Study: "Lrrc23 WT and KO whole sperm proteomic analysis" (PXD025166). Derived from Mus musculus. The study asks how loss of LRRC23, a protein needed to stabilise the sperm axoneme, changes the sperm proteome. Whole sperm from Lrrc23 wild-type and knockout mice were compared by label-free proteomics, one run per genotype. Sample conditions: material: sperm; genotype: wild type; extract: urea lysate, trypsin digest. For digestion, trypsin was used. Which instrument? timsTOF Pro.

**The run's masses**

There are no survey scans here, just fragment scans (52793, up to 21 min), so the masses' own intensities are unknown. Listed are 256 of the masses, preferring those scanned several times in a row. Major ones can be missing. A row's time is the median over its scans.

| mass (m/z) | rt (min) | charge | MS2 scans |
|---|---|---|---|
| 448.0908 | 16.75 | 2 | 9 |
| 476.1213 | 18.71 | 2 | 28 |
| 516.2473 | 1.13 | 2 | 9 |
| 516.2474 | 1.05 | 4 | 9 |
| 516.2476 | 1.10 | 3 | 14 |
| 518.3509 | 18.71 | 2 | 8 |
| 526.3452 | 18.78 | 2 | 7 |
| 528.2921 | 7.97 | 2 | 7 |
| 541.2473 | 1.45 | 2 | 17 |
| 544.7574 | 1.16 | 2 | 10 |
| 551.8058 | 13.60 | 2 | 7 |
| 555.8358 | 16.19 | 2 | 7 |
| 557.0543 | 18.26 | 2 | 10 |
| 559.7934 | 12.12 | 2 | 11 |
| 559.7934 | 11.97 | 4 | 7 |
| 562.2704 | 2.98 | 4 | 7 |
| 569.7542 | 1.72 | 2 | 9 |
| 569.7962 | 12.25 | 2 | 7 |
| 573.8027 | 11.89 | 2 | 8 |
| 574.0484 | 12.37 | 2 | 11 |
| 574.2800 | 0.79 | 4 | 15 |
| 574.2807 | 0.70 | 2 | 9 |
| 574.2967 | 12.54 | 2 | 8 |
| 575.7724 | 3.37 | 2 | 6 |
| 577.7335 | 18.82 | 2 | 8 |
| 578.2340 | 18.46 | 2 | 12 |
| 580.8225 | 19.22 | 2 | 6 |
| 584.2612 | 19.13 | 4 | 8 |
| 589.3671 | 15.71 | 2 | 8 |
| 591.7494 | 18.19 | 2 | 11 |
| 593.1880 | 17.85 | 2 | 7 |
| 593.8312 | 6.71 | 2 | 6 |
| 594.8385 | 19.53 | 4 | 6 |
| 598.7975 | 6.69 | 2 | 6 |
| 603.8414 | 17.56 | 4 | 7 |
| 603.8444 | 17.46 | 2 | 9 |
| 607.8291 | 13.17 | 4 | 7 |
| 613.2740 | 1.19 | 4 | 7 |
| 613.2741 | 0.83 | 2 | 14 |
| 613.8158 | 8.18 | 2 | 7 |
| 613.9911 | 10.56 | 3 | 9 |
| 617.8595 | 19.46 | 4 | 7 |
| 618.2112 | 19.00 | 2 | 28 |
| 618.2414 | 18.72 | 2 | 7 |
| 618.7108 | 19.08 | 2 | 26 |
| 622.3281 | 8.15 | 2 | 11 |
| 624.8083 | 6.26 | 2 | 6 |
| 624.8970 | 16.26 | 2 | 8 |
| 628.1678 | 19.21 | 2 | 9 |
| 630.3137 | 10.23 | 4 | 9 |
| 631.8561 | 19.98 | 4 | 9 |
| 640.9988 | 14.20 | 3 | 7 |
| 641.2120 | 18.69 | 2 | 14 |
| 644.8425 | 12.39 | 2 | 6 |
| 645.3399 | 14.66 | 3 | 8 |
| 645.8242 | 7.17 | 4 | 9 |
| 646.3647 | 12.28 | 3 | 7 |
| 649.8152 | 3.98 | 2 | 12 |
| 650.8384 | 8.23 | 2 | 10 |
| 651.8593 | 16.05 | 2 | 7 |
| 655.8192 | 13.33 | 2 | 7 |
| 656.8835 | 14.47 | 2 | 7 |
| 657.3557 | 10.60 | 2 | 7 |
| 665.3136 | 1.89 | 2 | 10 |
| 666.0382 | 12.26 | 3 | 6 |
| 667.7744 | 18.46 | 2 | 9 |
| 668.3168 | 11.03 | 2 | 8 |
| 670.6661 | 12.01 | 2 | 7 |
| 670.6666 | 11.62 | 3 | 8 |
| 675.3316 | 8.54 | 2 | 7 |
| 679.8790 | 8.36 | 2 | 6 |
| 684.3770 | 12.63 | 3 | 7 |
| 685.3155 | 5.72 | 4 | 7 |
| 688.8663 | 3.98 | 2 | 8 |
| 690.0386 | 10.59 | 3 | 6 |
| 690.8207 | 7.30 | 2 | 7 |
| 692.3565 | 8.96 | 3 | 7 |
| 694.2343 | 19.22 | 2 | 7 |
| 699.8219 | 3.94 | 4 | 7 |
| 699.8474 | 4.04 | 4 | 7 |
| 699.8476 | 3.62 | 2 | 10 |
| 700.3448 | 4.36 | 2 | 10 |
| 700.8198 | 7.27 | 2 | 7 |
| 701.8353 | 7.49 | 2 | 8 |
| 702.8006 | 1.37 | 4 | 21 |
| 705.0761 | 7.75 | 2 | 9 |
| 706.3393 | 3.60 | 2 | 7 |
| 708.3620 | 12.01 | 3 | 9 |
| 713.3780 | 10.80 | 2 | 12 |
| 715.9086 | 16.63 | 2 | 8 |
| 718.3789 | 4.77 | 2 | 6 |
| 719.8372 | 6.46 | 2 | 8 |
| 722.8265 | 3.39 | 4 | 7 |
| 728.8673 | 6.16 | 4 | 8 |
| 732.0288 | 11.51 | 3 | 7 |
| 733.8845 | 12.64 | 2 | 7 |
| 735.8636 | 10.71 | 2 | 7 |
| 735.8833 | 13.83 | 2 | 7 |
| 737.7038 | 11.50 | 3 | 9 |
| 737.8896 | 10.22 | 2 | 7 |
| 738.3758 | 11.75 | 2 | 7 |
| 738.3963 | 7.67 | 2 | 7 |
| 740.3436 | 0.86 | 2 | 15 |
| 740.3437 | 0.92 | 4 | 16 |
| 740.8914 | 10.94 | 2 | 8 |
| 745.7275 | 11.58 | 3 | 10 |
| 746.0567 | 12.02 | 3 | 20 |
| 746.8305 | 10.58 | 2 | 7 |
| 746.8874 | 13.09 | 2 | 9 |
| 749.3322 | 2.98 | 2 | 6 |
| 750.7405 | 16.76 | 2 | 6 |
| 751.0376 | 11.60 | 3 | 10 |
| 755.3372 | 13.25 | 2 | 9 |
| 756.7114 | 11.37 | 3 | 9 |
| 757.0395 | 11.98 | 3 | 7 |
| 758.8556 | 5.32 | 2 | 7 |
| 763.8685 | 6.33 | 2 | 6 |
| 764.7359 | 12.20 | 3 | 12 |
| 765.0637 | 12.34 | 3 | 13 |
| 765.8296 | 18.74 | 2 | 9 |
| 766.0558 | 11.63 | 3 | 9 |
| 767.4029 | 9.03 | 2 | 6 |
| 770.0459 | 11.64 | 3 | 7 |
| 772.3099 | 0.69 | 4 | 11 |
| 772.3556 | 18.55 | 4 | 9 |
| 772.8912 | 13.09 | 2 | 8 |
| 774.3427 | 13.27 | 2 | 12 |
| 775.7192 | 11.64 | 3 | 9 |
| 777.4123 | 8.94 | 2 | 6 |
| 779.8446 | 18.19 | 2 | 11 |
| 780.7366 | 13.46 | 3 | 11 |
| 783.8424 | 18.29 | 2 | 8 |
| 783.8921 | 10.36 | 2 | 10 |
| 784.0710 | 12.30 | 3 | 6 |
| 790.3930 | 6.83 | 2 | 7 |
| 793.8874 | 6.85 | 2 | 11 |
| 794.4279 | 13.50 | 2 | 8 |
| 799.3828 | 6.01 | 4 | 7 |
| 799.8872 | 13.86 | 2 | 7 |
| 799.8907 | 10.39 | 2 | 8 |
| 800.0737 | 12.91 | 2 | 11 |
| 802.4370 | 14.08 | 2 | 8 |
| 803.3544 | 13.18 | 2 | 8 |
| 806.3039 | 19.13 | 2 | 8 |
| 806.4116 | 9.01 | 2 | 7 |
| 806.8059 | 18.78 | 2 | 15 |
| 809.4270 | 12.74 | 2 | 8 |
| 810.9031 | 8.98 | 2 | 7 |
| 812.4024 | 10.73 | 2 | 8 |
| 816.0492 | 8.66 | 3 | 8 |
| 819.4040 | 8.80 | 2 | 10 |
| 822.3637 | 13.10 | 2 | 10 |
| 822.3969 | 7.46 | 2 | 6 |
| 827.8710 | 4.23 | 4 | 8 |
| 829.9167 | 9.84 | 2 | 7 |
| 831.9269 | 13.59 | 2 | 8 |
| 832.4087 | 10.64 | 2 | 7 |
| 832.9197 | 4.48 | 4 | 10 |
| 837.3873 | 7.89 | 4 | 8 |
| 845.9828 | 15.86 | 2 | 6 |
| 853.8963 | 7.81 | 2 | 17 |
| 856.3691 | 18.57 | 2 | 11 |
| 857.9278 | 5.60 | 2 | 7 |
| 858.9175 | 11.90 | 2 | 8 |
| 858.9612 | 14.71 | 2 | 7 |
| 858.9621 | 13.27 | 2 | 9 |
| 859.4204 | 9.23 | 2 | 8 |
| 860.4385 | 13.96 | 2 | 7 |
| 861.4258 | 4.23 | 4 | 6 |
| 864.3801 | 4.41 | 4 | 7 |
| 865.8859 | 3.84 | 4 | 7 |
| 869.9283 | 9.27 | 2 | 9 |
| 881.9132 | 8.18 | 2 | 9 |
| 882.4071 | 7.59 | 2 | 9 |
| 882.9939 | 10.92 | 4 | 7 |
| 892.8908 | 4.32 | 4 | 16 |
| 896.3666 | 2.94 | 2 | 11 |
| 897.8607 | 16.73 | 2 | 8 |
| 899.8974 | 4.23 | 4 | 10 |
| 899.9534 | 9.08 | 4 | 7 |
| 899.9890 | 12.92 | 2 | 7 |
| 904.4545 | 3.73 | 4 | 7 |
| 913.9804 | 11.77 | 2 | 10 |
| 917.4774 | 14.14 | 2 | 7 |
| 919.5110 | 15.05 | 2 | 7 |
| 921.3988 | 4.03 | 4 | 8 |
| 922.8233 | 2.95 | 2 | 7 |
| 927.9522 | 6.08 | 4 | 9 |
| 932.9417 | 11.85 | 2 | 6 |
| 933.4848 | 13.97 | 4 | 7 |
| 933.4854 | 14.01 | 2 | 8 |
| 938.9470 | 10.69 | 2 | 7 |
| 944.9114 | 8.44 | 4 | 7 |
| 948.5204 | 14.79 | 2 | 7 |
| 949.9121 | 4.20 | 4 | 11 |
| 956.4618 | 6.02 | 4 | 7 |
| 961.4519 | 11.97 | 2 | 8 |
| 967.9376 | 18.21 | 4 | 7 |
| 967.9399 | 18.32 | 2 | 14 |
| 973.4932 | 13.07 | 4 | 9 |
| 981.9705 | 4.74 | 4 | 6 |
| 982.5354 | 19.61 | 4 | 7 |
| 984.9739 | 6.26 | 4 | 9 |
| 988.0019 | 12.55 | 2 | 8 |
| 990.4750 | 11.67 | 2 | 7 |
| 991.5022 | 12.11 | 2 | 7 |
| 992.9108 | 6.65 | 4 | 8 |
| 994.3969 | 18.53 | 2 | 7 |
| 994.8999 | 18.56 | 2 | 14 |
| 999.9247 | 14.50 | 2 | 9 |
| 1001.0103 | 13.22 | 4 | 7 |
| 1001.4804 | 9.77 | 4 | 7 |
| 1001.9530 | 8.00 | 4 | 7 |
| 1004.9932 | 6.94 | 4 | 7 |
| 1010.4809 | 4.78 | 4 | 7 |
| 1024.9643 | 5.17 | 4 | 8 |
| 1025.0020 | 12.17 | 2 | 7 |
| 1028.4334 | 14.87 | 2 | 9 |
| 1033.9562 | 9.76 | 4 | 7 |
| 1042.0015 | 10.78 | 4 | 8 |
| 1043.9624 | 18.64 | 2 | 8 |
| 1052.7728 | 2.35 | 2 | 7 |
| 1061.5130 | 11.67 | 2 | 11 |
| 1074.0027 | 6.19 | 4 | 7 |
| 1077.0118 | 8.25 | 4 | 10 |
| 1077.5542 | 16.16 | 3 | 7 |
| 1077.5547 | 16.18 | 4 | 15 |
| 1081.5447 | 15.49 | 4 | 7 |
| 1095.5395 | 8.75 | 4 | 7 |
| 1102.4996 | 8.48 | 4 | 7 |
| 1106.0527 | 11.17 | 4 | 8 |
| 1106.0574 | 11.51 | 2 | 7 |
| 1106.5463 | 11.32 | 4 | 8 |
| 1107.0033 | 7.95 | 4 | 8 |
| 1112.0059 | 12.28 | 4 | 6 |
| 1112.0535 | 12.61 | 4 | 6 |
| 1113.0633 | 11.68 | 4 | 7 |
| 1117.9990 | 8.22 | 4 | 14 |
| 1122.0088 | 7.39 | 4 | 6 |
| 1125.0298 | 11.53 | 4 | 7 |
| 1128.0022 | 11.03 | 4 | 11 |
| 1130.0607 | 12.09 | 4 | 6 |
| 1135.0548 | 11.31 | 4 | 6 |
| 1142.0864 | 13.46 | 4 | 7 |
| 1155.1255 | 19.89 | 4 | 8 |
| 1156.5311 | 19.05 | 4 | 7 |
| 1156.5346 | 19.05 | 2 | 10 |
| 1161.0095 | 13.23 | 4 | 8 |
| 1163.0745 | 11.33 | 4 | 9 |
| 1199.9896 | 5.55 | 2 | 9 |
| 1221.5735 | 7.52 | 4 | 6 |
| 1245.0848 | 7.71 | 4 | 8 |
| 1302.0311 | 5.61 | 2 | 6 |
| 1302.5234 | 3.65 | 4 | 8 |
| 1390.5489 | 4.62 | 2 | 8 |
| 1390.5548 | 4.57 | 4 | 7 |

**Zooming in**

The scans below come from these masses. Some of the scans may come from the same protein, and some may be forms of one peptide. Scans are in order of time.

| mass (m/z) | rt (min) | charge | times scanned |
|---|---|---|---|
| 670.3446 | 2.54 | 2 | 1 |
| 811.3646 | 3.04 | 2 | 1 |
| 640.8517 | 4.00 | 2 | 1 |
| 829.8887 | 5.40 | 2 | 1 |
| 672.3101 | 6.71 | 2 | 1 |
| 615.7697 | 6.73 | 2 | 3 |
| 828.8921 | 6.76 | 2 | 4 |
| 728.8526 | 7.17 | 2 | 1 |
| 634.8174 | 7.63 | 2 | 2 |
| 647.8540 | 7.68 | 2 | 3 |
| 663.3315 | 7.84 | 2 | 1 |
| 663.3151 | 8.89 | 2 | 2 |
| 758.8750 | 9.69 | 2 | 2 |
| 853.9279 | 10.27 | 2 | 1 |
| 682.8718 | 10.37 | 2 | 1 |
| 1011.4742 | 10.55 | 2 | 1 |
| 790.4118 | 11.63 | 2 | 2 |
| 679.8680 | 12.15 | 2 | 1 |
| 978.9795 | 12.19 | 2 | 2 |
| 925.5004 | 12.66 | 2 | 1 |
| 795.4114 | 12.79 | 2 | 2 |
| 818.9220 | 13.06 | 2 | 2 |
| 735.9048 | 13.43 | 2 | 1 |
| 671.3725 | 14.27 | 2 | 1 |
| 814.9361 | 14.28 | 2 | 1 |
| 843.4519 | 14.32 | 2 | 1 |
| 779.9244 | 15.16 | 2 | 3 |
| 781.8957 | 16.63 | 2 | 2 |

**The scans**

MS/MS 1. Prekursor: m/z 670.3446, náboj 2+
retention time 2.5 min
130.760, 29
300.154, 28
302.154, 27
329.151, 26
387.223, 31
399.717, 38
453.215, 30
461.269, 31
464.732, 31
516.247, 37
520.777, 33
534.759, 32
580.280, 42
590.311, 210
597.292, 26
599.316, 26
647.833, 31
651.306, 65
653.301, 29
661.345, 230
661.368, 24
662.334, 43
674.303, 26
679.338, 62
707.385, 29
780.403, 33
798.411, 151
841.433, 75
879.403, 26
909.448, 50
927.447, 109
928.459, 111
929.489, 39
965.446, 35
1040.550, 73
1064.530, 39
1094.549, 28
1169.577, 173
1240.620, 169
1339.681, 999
Peak identities: y3 +K[Carbamidomethyl]EK 461.269 | y4 +E 590.311 | y5 +A 661.345 | y6 +H 798.411 | y7 +E 927.447 | y8 +I 1040.550 | y8++ 520.777 | y9 +E 1169.577 | y10 +A 1240.620 | b3 +VAE 300.154 | b6 +IEH 679.338 | b9 +AEK[Carbamidomethyl] 1064.530 | b10++ +E 597.292 | y6-H2O 780.403 | y7-H2O 909.448 | precursor 1339.681
Top candidate: VAEIEHAEK[Carbamidomethyl]EK
Est. probability: 65%
Not ruled out: VAEIEHAEKE[Carbamidomethyl]K - 10%

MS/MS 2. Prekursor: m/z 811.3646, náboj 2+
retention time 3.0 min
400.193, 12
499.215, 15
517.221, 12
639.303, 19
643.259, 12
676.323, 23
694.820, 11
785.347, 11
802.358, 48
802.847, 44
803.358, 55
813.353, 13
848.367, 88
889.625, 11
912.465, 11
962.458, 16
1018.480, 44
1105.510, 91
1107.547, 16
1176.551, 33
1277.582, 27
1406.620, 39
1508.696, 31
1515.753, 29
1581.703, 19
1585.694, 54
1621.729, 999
Peak identities: y5 676.323 | y7 +GD 848.367 | y9 +GI 1018.480 | y10 +S 1105.510 | y11 +A 1176.551 | y12 +T 1277.582 | y12++ 639.303 | y13 +E 1406.620 | b5 517.221 | y13-H2O++ 694.820 | b5-H2O 499.215 | b7-H2O 643.259 | b9-H2O 813.353 | precursor-H2O++ 802.358 | precursor-NH3++ 802.847 | precursor 1621.729
Top candidate: NTETASGIGDEDREK
Est. probability: 99%

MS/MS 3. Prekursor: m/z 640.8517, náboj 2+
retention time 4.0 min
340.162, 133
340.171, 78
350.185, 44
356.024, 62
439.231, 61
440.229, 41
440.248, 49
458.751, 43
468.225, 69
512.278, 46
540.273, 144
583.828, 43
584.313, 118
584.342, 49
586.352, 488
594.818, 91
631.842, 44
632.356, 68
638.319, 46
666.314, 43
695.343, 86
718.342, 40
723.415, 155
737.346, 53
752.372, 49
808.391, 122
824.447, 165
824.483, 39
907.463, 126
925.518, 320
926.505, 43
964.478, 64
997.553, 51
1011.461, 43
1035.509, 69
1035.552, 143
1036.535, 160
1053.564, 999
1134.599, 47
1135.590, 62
Peak identities: y6 586.352 | y7 +H 723.415 | y8 +T 824.447 | y9 +T 925.518 | y11 +GA 1053.564 | y12++ +L 583.828 | b7 695.343 | b10 +PTA 964.478 | b11 +A 1035.509 | b12 +V 1134.599 | y11-H2O 1035.552 | y11-NH3 1036.535 | b5-H2O 439.231 | b6-H2O 540.273 | precursor-H2O++ 631.842 | int(TTH) 340.162 | int(PTAAV) 440.248
Top candidate: [Carbamidomethyl]-GLGATTHPTAAVK
Est. probability: 70%

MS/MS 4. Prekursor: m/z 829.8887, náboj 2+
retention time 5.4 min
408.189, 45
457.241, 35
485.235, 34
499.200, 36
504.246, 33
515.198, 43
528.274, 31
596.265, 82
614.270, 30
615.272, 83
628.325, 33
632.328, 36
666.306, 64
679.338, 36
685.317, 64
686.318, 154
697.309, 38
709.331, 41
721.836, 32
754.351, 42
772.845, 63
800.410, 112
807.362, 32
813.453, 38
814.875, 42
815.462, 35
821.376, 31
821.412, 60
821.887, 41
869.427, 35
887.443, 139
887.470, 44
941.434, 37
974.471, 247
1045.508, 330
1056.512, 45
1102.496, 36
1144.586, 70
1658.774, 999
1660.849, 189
Peak identities: y5 632.328 | y7 +PA 800.410 | y8 +S 887.443 | y9 +S 974.471 | y10 +A 1045.508 | y11 +V 1144.586 | b5 515.198 | b6 +V 614.270 | b7 +A 685.317 | y8-H2O 869.427 | b6-H2O 596.265 | b8-H2O 754.351 | precursor-NH3++ 821.376 | precursor 1658.774
Top candidate: EAGEQVASSPAE[Carbamidomethyl]VAEK
Est. probability: 20%
Not ruled out: EAGEQVASSPAEVAE[Carbamidomethyl]K - 15%

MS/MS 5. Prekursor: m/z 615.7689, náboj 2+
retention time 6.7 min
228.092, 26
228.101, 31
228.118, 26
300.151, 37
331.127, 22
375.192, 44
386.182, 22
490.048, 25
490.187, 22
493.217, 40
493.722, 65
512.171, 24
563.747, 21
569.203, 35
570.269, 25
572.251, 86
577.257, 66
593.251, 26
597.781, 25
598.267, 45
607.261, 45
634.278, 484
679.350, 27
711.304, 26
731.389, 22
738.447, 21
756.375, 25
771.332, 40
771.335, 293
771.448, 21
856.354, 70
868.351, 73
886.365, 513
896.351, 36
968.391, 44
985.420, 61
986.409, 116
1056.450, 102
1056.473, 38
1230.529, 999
Peak identities: y3 +EAR 375.192 | y5 +SD 577.257 | y6 +G 634.278 | y7 +H 771.335 | y8 +D 886.365 | y9 +V 985.420 | y9++ 493.217 | y10 +A 1056.473 | y11++ +S 572.251 | b9 856.354 | y8-H2O 868.351 | y9-NH3 968.391 | y11-NH3++ 563.747 | b3-H2O 228.101 | precursor-NH3++ 607.261 | precursor 1230.529
Top candidate: SSAVDHGSDEAR
Est. probability: 99%

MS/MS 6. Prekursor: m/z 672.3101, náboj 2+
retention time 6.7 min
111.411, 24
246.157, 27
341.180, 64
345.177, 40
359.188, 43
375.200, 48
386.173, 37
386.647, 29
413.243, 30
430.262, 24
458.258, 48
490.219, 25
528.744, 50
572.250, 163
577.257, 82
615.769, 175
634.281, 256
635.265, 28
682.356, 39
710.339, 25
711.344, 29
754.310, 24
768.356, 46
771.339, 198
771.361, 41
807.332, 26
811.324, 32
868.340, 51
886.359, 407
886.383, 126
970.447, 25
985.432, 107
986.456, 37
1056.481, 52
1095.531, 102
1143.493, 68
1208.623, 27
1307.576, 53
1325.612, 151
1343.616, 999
Compared with scan 5, this peptide measures about 113.08 Da heavier. Recurring here: scan 5's y3, y5, y6, y7, y8, y9, y10 and y11++.
Peak identities: y2 +AR 246.157 | y3 +E 375.200 | y4 +D 490.219 | y5 +S 577.257 | y6 +G 634.281 | y7 +H 771.339 | y7++ 386.173 | y8 +D 886.359 | y9 +V 985.432 | y10 +A 1056.481 | y10++ 528.744 | y11 +S 1143.493 | y11++ 572.250 | y12++ +S 615.769 | b4 359.188 | b5 +V 458.258 | b7 +DH 710.339 | y7-NH3 754.310 | y8-H2O 868.340 | b4-H2O 341.180 | a5 430.262 | a7 682.356 | precursor 1343.616 | int(SSAV) 345.177
Top candidate: LSSAVDHGSDEAR
Est. probability: 99%

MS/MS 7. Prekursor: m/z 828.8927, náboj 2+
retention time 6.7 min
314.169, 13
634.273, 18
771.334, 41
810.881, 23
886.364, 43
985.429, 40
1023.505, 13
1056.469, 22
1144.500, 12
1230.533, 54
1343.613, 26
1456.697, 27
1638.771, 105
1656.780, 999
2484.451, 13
Compared with scan 6, this peptide measures about 313.17 Da heavier. Shared peaks include scan 6's y6, y7, y8, y9 and y10. Shifted by that mass: scan 6's b7 to 1023.505 (b10 here).
Peak identities: y6 634.273 | y7 +H 771.334 | y8 +D 886.364 | y9 +V 985.429 | y10 +A 1056.469 | y12 +SS 1230.533 | y13 +L 1343.613 | y14 +L 1456.697 | b3 +EAL 314.169 | b10 1023.505 | precursor 1656.780
Top candidate: EALLSSAVDHGSDEAR
Est. probability: 99%

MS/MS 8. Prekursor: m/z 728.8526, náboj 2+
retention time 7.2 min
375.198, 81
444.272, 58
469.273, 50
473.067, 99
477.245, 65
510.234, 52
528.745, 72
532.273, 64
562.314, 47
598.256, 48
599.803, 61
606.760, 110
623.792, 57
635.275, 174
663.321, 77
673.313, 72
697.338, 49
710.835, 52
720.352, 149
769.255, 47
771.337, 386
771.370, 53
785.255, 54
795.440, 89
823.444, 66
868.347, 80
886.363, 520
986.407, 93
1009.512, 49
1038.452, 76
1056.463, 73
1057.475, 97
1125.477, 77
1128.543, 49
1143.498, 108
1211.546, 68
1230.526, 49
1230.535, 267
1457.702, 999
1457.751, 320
Relative to scan 6, this peptide measures about 113.09 Da heavier. Shared peaks include scan 6's y3, y7, y8, y10, y10++ and y11.
Peak identities: y3 +EAR 375.198 | y7 771.337 | y8 +D 886.363 | y10 +AV 1056.463 | y10++ 528.745 | y11 +S 1143.498 | y12 +S 1230.535 | b12 1211.546 | y8-H2O 868.347 | y10-H2O 1038.452 | y11-H2O 1125.477 | y12-H2O++ 606.760
Top candidate: LLSSAVDHGSDEAR
Est. probability: 99%

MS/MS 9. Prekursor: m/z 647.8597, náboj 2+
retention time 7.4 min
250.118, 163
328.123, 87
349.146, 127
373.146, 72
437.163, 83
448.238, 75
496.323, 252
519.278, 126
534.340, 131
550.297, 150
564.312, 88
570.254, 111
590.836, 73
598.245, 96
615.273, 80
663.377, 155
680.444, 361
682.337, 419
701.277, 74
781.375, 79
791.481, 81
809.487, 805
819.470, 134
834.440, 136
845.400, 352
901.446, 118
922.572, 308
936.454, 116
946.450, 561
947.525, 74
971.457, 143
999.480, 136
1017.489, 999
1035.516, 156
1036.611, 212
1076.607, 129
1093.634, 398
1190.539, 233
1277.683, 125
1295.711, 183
Peak identities: y4 496.323 | y6 +AI 680.444 | y7 +E 809.487 | y8 +L 922.572 | y9 +N 1036.611 | y10 +G 1093.634 | y11++ +S 590.836 | b4 373.146 | b6 +LE 615.273 | b9 +AIH 936.454 | b10 +V 1035.516 | y7-H2O 791.481 | y10-NH3 1076.607 | b6-NH3 598.245 | b8-H2O 781.375
Top candidate: [Carbamidomethyl]-GSGNLEAIHVIK
Est. probability: 75%

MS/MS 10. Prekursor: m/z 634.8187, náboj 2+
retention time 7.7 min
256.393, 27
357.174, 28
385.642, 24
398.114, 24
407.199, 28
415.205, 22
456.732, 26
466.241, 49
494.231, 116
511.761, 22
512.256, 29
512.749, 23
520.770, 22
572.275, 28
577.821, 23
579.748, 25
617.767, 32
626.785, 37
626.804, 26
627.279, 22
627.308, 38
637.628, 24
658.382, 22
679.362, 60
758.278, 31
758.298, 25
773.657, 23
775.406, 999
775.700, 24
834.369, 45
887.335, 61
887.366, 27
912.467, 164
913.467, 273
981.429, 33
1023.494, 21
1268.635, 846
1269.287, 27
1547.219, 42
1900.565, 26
Peak identities: y6 775.406 | y7 +H 912.467 | y7++ 456.732 | y8++ +Q 520.770 | b3 +DLQ 357.174 | b4 +H 494.231 | b7 +PNE 834.369 | b8 +F 981.429 | y8-NH3 1023.494 | y8-H2O++ 511.761 | y8-NH3++ 512.256 | a4 466.241 | precursor 1268.635
Top candidate: DLQHPNEFIR
Est. probability: 99%

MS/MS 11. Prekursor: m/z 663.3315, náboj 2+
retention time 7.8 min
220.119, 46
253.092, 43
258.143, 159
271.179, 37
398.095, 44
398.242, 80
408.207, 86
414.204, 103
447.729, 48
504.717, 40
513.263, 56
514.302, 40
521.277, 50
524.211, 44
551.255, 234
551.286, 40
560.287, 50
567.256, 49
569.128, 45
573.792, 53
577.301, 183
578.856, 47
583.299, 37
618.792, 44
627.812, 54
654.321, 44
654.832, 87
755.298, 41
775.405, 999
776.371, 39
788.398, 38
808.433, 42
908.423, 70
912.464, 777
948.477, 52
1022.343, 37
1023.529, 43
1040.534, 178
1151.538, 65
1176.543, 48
Against scan 10, the neutral mass is about 57.03 Da heavier. Shared peaks include that scan's y6 and y7. Shifted by that mass: that scan's b3 to 414.204, b4 to 551.255.
Peak identities: y6 775.405 | y7 +H 912.464 | y8 +Q 1040.534 | y9++ +L 577.301 | b3 +[Carbamidomethyl]-DLQ 414.204 | b4 +H 551.255 | b9 1151.538 | y2-NH3 271.179 | y7-H2O++ 447.729 | a2 258.143 | precursor-H2O++ 654.321 | precursor-NH3++ 654.832
Top candidate: [Carbamidomethyl]-DLQHPNEFIR
Est. probability: 50%
Not ruled out: D[Carbamidomethyl]LQHPNEFIR - 35%

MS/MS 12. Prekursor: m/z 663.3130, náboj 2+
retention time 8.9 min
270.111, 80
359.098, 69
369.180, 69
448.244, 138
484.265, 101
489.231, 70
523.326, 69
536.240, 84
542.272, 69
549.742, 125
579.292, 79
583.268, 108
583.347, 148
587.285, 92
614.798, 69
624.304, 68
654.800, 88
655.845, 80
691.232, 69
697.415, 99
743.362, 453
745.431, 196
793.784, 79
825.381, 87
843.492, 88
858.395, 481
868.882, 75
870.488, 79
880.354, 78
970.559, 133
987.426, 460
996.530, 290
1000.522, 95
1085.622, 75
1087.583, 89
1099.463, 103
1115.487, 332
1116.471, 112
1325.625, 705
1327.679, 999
Peak identities: y4 484.265 | y6 +C[Carbamidomethyl]V 743.362 | y7 +D 858.395 | y8 +E 987.426 | y9 +Q 1115.487 | y10++ +L 614.798 | b5 583.268 | y9-NH3++ 549.742 | precursor-NH3++ 654.800 | precursor 1325.625
Top candidate: PLQEDC[Carbamidomethyl]VATHR
Est. probability: 99%

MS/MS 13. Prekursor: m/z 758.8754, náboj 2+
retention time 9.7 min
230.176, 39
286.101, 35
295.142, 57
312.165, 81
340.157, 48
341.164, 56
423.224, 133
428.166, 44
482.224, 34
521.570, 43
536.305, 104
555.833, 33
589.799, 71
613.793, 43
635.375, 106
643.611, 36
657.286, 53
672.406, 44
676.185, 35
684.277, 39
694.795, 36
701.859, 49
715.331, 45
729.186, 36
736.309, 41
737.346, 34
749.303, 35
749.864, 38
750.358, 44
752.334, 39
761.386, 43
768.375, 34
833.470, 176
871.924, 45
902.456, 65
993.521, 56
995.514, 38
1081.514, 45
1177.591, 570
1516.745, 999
Peak identities: y3 +FEK 423.224 | y4 +L 536.305 | y5 +V 635.375 | y7 +PT 833.470 | y8 +C[Carbamidomethyl] 993.521 | y10 +PS 1177.591 | y12++ +PQ 701.859 | b3 +[Carbamidomethyl]-GPQ 340.157 | b6 +PSC[Carbamidomethyl] 684.277 | a3 312.165 | precursor-H2O++ 749.864 | precursor-NH3++ 750.358 | precursor 1516.745
Top candidate: [Carbamidomethyl]-GPQPSC[Carbamidomethyl]PTVLFEK
Est. probability: 85%

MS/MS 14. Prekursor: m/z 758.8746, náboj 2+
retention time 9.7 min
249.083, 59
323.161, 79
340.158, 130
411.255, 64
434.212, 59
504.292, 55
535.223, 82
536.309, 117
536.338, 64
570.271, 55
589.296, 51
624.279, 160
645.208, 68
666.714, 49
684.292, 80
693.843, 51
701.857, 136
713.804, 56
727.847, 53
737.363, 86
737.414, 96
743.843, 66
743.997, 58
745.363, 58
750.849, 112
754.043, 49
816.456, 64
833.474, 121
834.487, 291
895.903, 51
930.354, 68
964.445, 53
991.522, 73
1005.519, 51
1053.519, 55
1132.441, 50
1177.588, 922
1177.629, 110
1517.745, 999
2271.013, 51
Peak identities: y4 536.309 | y7 +PTV 833.474 | y10 +PSC[Carbamidomethyl] 1177.588 | y10++ 589.296 | y12++ +PQ 701.857 | b3 +[Carbamidomethyl]-GPQ 340.158 | y7-NH3 816.456
Top candidate: [Carbamidomethyl]-GPQPSC[Carbamidomethyl]PTVLFEK
Est. probability: 40%

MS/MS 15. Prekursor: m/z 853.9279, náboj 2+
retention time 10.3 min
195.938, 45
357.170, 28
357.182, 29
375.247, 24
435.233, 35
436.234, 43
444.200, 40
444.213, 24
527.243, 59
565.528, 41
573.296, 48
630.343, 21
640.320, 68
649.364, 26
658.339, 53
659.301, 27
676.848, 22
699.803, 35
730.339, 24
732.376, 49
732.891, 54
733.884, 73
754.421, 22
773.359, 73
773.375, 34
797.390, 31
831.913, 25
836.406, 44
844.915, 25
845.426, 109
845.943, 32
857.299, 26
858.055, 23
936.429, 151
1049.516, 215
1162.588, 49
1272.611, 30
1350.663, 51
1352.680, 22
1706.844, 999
Peak identities: y3 +PYR 435.233 | y6 +NSH 773.375 | y7 +Y 936.429 | y8 +L 1049.516 | y9 +L 1162.588 | y11 +ST 1350.663 | y12++ +L 732.376 | b3 +[Carbamidomethyl]-GEL 357.182 | b4 +S 444.213 | b6 +TL 658.339 | b11 1272.611 | y9-NH3++ 573.296 | b5-H2O 527.243 | b6-H2O 640.320 | a6 630.343 | precursor-H2O++ 844.915 | precursor-NH3++ 845.426 | precursor 1706.844
Top candidate: [Carbamidomethyl]-GELSTLLYNSHPYR
Est. probability: 70%
Not ruled out: GE[Carbamidomethyl]LSTLLYNSHPYR - 5%

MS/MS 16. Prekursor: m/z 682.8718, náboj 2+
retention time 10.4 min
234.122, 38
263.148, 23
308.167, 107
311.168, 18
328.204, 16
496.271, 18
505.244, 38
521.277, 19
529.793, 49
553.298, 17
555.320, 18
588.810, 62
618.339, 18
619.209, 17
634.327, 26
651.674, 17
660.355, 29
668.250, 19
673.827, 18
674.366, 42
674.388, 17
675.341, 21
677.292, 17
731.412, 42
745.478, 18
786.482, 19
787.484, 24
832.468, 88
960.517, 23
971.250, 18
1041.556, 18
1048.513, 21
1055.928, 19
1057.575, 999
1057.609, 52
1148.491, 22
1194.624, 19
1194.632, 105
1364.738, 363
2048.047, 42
Peak identities: y4 505.244 | y5 +I 618.339 | y6 +I 731.412 | y7 +T 832.468 | y8 +Q 960.517 | y9 +P 1057.575 | y10 +H 1194.632 | b2 +[Carbamidomethyl]-IH 308.167 | b5 +PQT 634.327 | y10-H2O++ 588.810 | precursor-NH3++ 674.366 | precursor 1364.738
Top candidate: [Carbamidomethyl]-IHPQTIISGWR
Est. probability: 85%

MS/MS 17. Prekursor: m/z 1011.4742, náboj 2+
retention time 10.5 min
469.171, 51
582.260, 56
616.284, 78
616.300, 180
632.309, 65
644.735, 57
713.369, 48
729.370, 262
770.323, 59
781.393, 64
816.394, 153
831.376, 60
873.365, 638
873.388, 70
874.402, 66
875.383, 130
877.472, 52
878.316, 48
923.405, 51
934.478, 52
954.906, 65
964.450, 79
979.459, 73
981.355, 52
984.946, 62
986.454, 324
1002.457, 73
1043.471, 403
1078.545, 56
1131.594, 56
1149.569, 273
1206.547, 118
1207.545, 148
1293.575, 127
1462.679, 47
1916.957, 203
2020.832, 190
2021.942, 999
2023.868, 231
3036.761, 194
Peak identities: y7 873.365 | y8 +I 986.454 | y9 +G 1043.471 | y10 +Y 1206.547 | y11 +S 1293.575 | b6 616.300 | b7 +I 729.370 | b8 +S 816.394 | b9 +Y 979.459 | b11 +GI 1149.569 | precursor-H2O++ 1002.457 | precursor 2021.942 | y10 M+1 1207.545
Top candidate: ASNETLISYGIPDNDEQR
Est. probability: 90%

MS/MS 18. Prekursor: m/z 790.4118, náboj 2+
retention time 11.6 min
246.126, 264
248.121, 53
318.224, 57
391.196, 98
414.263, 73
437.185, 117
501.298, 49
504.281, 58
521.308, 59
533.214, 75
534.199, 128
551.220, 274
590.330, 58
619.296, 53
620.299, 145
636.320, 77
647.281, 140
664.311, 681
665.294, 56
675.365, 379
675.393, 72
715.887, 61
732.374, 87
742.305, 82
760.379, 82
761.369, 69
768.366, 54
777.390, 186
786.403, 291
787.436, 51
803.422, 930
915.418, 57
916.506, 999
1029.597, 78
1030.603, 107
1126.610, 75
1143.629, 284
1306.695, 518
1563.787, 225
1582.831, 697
Peak identities: y4 414.263 | y5 +S 501.298 | y7 +SS 675.365 | y8 +Q 803.422 | y9 +L 916.506 | y10 +L 1029.597 | y11 +N 1143.629 | y12 +Y 1306.695 | b3 +C[Carbamidomethyl]IY 437.185 | b4 +N 551.220 | b5 +L 664.311 | b6 +L 777.390 | y8-NH3 786.403 | y11-NH3 1126.610 | b4-H2O 533.214 | b4-NH3 534.199 | b5-NH3 647.281 | b6-NH3 760.379 | a2 246.126 | int(IYN) 391.196 | int(IYNL) 504.281
Top candidate: C[Carbamidomethyl]IYNLLQSSSPAVK
Est. probability: 99%

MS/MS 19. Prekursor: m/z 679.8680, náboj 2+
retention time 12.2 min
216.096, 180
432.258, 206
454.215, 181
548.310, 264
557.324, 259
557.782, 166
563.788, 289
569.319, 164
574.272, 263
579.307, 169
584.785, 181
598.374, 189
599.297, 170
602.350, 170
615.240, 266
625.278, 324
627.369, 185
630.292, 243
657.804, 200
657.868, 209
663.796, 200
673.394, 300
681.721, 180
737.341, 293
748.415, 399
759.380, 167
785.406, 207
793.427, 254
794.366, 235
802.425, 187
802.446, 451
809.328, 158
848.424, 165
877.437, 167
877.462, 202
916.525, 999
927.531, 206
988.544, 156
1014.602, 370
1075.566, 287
Peak identities: y4 432.258 | y6 +QL 673.394 | y7 +E 802.446 | y9 +VL 1014.602 | b2 +SQ 216.096 | y7-NH3 785.406
Top candidate: SQEVLEQLIGSR
Est. probability: 90%

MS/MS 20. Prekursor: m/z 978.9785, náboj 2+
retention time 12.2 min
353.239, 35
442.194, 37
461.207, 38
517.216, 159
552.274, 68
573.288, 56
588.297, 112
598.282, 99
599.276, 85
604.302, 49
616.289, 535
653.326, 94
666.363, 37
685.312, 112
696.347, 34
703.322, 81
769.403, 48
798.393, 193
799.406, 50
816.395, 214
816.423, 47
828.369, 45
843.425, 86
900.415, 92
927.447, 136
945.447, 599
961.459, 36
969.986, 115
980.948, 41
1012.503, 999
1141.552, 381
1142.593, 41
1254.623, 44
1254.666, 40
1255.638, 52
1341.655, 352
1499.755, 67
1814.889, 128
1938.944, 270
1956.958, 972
Peak identities: y4 552.274 | y5 +T 653.326 | y6 +Y 816.395 | y8 +PV 1012.503 | y10 +LE 1254.623 | y11 +S 1341.655 | y15++ 843.425 | y16 +E 1814.889 | b6 517.216 | b7 +V 616.289 | b8 +S 703.322 | b9 +L 816.423 | b10 +E 945.447 | b12 +PV 1141.552 | b5-H2O 442.194 | b7-H2O 598.282 | b8-H2O 685.312 | b9-H2O 798.393 | b10-H2O 927.447 | a7 588.297 | precursor-H2O++ 969.986
Top candidate: AAETSGVSLEPVYTETFR
Est. probability: 99%

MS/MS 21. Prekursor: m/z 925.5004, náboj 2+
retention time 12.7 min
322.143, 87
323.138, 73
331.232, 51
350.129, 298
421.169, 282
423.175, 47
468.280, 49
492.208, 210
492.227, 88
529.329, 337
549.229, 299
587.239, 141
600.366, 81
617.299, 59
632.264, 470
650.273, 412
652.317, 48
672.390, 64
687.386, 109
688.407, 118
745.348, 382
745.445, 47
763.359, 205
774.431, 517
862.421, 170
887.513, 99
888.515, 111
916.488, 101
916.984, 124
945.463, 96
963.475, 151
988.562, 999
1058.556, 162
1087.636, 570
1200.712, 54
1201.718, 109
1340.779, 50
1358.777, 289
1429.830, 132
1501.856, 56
Peak identities: y3 +AIK 331.232 | y5 +PT 529.329 | y6 +A 600.366 | y8 +SS 774.431 | y9 +L 887.513 | y10 +T 988.562 | y11 +V 1087.636 | y12 +L 1200.712 | y14 +GT 1358.777 | y15 +A 1429.830 | b2 +[Carbamidomethyl]-YE 350.129 | b3 +A 421.169 | b4 +A 492.208 | b5 +G 549.229 | b6 +T 650.273 | b7 +L 763.359 | b8 +V 862.421 | b9 +T 963.475 | y14-H2O 1340.779 | b6-H2O 632.264 | b7-H2O 745.348 | b9-H2O 945.463 | b10-H2O 1058.556 | a2 322.143 | precursor-H2O++ 916.488 | precursor-NH3++ 916.984 | y9 M+1 888.515
Top candidate: [Carbamidomethyl]-YEAAGTLVTLSSAPTAIK
Est. probability: 75%

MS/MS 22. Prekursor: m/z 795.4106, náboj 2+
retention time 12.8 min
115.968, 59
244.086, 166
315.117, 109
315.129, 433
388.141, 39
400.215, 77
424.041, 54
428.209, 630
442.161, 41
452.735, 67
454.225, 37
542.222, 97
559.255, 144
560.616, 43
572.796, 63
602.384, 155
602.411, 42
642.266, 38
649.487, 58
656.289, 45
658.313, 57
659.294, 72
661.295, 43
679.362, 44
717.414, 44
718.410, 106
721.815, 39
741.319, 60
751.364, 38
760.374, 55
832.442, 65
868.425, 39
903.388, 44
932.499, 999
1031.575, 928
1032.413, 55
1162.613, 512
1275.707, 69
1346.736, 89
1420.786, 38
Peak identities: y6 602.384 | y7 +D 717.414 | y9 +TN 932.499 | y10 +V 1031.575 | y11 +M 1162.613 | y12 +L 1275.707 | y13 +A 1346.736 | b3 +[Carbamidomethyl]-DAA 315.129 | b4 +L 428.209 | b5 +M 559.255 | b6 +V 658.313 | y11-H2O++ 572.796
Top candidate: [Carbamidomethyl]-DAALMVTNDGATILK
Est. probability: 70%

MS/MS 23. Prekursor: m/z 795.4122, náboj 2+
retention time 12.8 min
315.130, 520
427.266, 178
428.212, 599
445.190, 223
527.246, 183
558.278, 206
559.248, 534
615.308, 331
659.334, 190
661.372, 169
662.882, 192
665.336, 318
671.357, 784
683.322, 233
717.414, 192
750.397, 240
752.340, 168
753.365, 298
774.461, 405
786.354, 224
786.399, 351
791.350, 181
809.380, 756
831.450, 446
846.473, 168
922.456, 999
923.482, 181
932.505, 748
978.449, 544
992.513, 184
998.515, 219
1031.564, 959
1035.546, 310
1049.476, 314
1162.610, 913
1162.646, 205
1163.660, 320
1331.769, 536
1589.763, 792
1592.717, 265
Peak identities: y7 717.414 | y8 +N 831.450 | y9 +T 932.505 | y10 +V 1031.564 | y11 +M 1162.610 | b3 +[Carbamidomethyl]-DAA 315.130 | b4 +L 428.212 | b5 +M 559.248 | precursor-H2O++ 786.399
Top candidate: [Carbamidomethyl]-DAALMVTNDGATILK
Est. probability: 35%

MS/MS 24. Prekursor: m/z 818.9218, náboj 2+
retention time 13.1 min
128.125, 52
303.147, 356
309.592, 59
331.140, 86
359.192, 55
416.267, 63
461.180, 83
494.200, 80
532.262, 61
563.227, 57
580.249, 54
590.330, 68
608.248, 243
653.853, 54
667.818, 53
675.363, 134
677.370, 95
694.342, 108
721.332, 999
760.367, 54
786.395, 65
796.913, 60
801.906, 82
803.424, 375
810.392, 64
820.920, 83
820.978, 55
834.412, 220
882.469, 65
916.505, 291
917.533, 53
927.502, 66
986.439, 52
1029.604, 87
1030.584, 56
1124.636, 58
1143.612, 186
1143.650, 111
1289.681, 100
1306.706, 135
Peak identities: y7 675.363 | y8 +Q 803.424 | y9 +L 916.505 | y10 +L 1029.604 | y11 +N 1143.650 | y12 +Y 1306.706 | y12++ 653.853 | b2 +[Carbamidomethyl]-C[Carbamidomethyl]I 331.140 | b3 +Y 494.200 | b4 +N 608.248 | b5 +L 721.332 | b6 +L 834.412 | y8-NH3 786.395 | y12-NH3 1289.681 | a2 303.147 | a4 580.249
Top candidate: [Carbamidomethyl]-C[Carbamidomethyl]IYNLLQSSSPAVK
Est. probability: 40%

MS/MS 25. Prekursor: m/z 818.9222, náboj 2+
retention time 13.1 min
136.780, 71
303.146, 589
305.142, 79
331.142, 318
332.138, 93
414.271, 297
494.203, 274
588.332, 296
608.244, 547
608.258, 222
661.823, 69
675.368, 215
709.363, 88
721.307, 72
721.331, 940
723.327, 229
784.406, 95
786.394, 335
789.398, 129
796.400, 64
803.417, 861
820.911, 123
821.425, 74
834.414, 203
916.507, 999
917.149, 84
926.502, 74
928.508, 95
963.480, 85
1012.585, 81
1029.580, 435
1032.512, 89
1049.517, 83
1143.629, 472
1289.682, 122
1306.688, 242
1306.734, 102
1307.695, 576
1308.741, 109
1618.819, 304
Compared with scan 18, the neutral mass is about 57.02 Da heavier. The peaks in common include that scan's y4, y7, y8, y9, y10, y11 and y12. Shifted by that mass: scan 18's b3 to 494.203, b4 to 608.244, b5 to 721.331, b6 to 834.414.
Peak identities: y4 414.271 | y6 +SS 588.332 | y7 +S 675.368 | y8 +Q 803.417 | y9 +L 916.507 | y10 +L 1029.580 | y11 +N 1143.629 | y12 +Y 1306.688 | b2 +[Carbamidomethyl]-C[Carbamidomethyl]I 331.142 | b3 +Y 494.203 | b4 +N 608.244 | b5 +L 721.331 | b6 +L 834.414 | b8 +QS 1049.517 | y8-NH3 786.394 | y10-NH3 1012.585 | y12-NH3 1289.682 | a2 303.146
Top candidate: [Carbamidomethyl]-C[Carbamidomethyl]IYNLLQSSSPAVK
Est. probability: 70%

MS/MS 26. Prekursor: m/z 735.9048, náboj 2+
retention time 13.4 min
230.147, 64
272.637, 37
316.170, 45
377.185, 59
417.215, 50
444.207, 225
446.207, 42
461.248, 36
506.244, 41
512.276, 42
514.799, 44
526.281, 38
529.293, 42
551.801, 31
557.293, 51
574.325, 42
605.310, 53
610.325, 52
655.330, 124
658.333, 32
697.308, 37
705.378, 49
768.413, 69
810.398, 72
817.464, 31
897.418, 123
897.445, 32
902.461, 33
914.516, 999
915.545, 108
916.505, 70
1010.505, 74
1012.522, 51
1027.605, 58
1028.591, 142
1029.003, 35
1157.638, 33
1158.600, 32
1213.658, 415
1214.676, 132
Peak identities: y5 605.310 | y7 +IV 817.464 | y8 +P 914.516 | y9 +I 1027.605 | y11 +GE 1213.658 | b4 444.207 | b5 +I 557.293 | a2 230.147 | a5 529.293 | int(PIVES) 526.281 | int(PIVESE) 655.330
Top candidate: [Carbamidomethyl]-SLGEIPIVESEIK
Est. probability: 35%

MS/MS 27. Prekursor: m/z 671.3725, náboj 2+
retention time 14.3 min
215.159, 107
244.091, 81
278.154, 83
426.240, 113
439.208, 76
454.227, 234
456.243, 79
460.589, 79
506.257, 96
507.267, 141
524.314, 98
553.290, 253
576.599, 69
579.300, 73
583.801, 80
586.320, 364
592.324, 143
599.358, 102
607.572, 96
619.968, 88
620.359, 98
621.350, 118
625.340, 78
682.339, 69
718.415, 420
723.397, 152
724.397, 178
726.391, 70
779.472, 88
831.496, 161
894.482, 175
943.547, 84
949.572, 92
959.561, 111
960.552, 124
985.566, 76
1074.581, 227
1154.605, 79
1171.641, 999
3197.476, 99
Peak identities: y2 +MK 278.154 | y4 +LD 506.257 | y6 +VI 718.415 | y7 +L 831.496 | y8 +Q 959.561 | y9 +D 1074.581 | y10 +P 1171.641 | y10++ 586.320 | b6 723.397 | b8 +IL 949.572 | y10-NH3 1154.605 | int(DQ) 244.091 | int(PDQL) 454.227 | int(DQLV) 456.243
Top candidate: [Carbamidomethyl]-IPDQLVILDMK
Est. probability: 85%

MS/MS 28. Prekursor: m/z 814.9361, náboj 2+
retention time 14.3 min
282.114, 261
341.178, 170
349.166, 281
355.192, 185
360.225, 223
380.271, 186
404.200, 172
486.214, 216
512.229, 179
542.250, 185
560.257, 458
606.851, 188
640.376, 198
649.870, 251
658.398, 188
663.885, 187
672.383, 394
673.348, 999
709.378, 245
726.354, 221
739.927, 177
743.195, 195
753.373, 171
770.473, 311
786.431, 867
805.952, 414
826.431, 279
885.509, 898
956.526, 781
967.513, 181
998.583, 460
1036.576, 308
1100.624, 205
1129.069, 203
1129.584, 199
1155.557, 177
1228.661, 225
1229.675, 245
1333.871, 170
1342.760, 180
Peak identities: y3 +SDK 349.166 | y5 +NP 560.257 | y6 +L 673.348 | y7 +L 786.431 | y8 +V 885.509 | y9 +L 998.583 | y11 +ET 1228.661 | b9 956.526 | y5-H2O 542.250 | b5-H2O 512.229 | b7-H2O 726.354
Top candidate: GETLETLVLLNPSDK
Est. probability: 98%

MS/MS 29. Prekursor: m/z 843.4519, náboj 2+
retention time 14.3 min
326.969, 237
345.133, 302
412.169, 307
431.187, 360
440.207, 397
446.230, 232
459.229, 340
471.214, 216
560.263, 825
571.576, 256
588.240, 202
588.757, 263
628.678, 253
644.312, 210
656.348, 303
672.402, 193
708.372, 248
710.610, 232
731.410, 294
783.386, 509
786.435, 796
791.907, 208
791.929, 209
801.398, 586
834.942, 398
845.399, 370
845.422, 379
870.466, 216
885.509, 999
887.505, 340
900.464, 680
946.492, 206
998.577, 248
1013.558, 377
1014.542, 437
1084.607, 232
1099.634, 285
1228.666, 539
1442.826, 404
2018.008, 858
Relative to scan 28, this peptide measures about 57.03 Da heavier. Recurring here: that scan's y5, y7, y8, y9 and y11. Shifted by that mass: that scan's b9 to 1013.558.
Peak identities: y4 446.230 | y5 +N 560.263 | y7 +LL 786.435 | y8 +V 885.509 | y9 +L 998.577 | y10 +T 1099.634 | y11 +E 1228.666 | y13 +TL 1442.826 | b7 801.398 | b8 +V 900.464 | b9 +L 1013.558 | b4-H2O 440.207 | b7-H2O 783.386 | precursor-NH3++ 834.942
Top candidate: [Carbamidomethyl]-GETLETLVLLNPSDK
Est. probability: 55%
Not ruled out: GE[Carbamidomethyl]TLETLVLLNPSDK - 15%

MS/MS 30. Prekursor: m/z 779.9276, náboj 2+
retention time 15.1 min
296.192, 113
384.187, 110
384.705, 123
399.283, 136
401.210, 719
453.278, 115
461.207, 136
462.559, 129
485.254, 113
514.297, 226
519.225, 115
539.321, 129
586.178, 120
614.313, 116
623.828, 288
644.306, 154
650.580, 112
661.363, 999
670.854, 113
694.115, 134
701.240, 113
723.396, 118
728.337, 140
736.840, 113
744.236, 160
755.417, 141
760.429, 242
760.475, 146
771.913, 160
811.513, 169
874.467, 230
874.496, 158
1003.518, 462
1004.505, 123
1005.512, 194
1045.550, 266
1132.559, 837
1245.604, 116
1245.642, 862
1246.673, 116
Peak identities: y3 +PER 401.210 | y4 +L 514.297 | y5 +F 661.363 | y6 +V 760.429 | y7 +N 874.467 | y8 +E 1003.518 | y9 +E 1132.559 | y10 +L 1245.642 | b9 1045.550 | y3-NH3 384.187 | y10-H2O++ 614.313 | y11-H2O++ 670.854 | b3-H2O 296.192
Top candidate: ISLLEENVFLPER
Est. probability: 99%

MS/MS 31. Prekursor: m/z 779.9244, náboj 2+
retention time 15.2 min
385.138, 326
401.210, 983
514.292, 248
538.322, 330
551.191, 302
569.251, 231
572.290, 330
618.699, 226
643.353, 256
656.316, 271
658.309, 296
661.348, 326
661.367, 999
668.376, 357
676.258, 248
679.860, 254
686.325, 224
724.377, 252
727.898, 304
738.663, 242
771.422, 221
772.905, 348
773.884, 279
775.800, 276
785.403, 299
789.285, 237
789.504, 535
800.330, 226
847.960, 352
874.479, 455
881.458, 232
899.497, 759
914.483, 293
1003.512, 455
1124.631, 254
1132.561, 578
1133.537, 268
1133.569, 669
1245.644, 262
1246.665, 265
Same precursor as scan 30 and at about the same time. The peaks in common include that scan's y3, y4, y5, y7, y8, y9 and y10.
Peak identities: y3 +PER 401.210 | y4 +L 514.292 | y5 +F 661.367 | y7 +NV 874.479 | y8 +E 1003.512 | y9 +E 1132.561 | y10 +L 1245.644 | y11++ +L 679.860 | y5-H2O 643.353 | b5-H2O 538.322 | b8-NH3 881.458 | precursor-NH3++ 771.422 | y9 M+1 1133.569
Top candidate: ISLLEENVFLPER
Est. probability: 99%

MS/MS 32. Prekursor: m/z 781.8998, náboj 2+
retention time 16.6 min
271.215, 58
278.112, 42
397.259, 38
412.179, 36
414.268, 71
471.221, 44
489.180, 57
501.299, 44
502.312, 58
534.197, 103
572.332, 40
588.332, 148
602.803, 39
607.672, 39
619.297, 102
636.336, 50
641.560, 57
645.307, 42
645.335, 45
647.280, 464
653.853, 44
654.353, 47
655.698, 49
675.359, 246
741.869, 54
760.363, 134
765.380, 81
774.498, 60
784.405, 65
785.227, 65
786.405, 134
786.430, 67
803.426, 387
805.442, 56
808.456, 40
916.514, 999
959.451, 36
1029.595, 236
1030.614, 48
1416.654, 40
Peak identities: no ion series assigned
Top candidate: none found

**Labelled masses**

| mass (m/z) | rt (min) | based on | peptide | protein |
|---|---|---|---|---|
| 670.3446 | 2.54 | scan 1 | VAEIEHAEK[Carbamidomethyl]EK (uncertain) | Cct2, if the peptide is right |
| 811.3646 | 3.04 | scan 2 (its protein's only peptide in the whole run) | NTETASGIGDEDREK | Tulp2 (rests on one peptide) |
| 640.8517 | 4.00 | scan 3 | [Carbamidomethyl]-GLGATTHPTAAVK (uncertain) | Hk2, if the peptide is right |
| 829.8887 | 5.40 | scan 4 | EAGEQVASSPAE[Carbamidomethyl]VAEK (only a guess) | Hibadh, if the peptide is right |
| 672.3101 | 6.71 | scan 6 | LSSAVDHGSDEAR | Cct2 |
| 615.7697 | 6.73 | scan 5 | SSAVDHGSDEAR | Cct2 |
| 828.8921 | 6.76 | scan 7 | EALLSSAVDHGSDEAR | Cct2 |
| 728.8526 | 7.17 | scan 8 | LLSSAVDHGSDEAR | Cct2 |
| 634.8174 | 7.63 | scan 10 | DLQHPNEFIR | Copb1 |
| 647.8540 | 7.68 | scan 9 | [Carbamidomethyl]-GSGNLEAIHVIK (uncertain) | Cct2, if the peptide is right |
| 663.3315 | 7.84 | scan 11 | [Carbamidomethyl]-DLQHPNEFIR (site uncertain) | Copb1 |
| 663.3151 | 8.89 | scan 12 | PLQEDC[Carbamidomethyl]VATHR | Hk2 |
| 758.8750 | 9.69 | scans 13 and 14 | [Carbamidomethyl]-GPQPSC[Carbamidomethyl]PTVLFEK | Map1s |
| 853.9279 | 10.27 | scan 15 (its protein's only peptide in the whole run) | [Carbamidomethyl]-GELSTLLYNSHPYR (uncertain) | Pigt, if the peptide is right (rests on one peptide) |
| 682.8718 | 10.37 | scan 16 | [Carbamidomethyl]-IHPQTIISGWR | Cct2 |
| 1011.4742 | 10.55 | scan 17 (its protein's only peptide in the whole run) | ASNETLISYGIPDNDEQR | Spata33 (rests on one peptide) |
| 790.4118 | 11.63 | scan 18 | C[Carbamidomethyl]IYNLLQSSSPAVK | Copb1 |
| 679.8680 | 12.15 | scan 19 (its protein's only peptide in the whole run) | SQEVLEQLIGSR | Amn1 (rests on one peptide) |
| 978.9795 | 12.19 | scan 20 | AAETSGVSLEPVYTETFR | Efcab5 |
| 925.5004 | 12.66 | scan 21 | [Carbamidomethyl]-YEAAGTLVTLSSAPTAIK (uncertain) | Copb1, if the peptide is right |
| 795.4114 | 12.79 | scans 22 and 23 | [Carbamidomethyl]-DAALMVTNDGATILK (uncertain) | Cct2, if the peptide is right |
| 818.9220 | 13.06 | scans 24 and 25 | [Carbamidomethyl]-C[Carbamidomethyl]IYNLLQSSSPAVK (uncertain) | Copb1, if the peptide is right |
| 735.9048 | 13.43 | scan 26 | [Carbamidomethyl]-SLGEIPIVESEIK (only a guess) | Copb1, if the peptide is right |
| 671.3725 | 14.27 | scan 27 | [Carbamidomethyl]-IPDQLVILDMK | Tmed10 |
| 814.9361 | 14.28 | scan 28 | GETLETLVLLNPSDK | Map1s |
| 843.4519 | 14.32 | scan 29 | [Carbamidomethyl]-GETLETLVLLNPSDK (uncertain) | Map1s, if the peptide is right |
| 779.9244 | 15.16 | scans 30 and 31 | ISLLEENVFLPER | Efcab5 |
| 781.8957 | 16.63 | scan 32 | not assigned | - |

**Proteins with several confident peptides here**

- Scans 5, 6, 7, 8 and 16: 5 peptides of T-complex protein 1 subunit beta (Cct2, P80314). These scans cover residues 121-131 and 139-154 of its 535 residues. Scans 1, 9, 22 and 23 may belong here too.
- Scans 10, 11 and 18: 2 peptides of Coatomer subunit beta (Copb1, Q9JIF7). These scans cover residues 108-117 and 248-261 of its 953 residues. Scans 21, 24, 25 and 26 may belong here too.
- Scans 13 and 28: 2 peptides of Microtubule-associated protein 1S (Map1s, Q8C052). These scans cover residues 85-99 and 368-380 of its 973 residues. Scans 14 and 29 may belong here too.
- Scans 20, 30 and 31: 2 peptides of EF-hand calcium-binding domain-containing protein 5 (Efcab5, A0JP43). These scans cover residues 892-909 and 927-939 of its 1406 residues.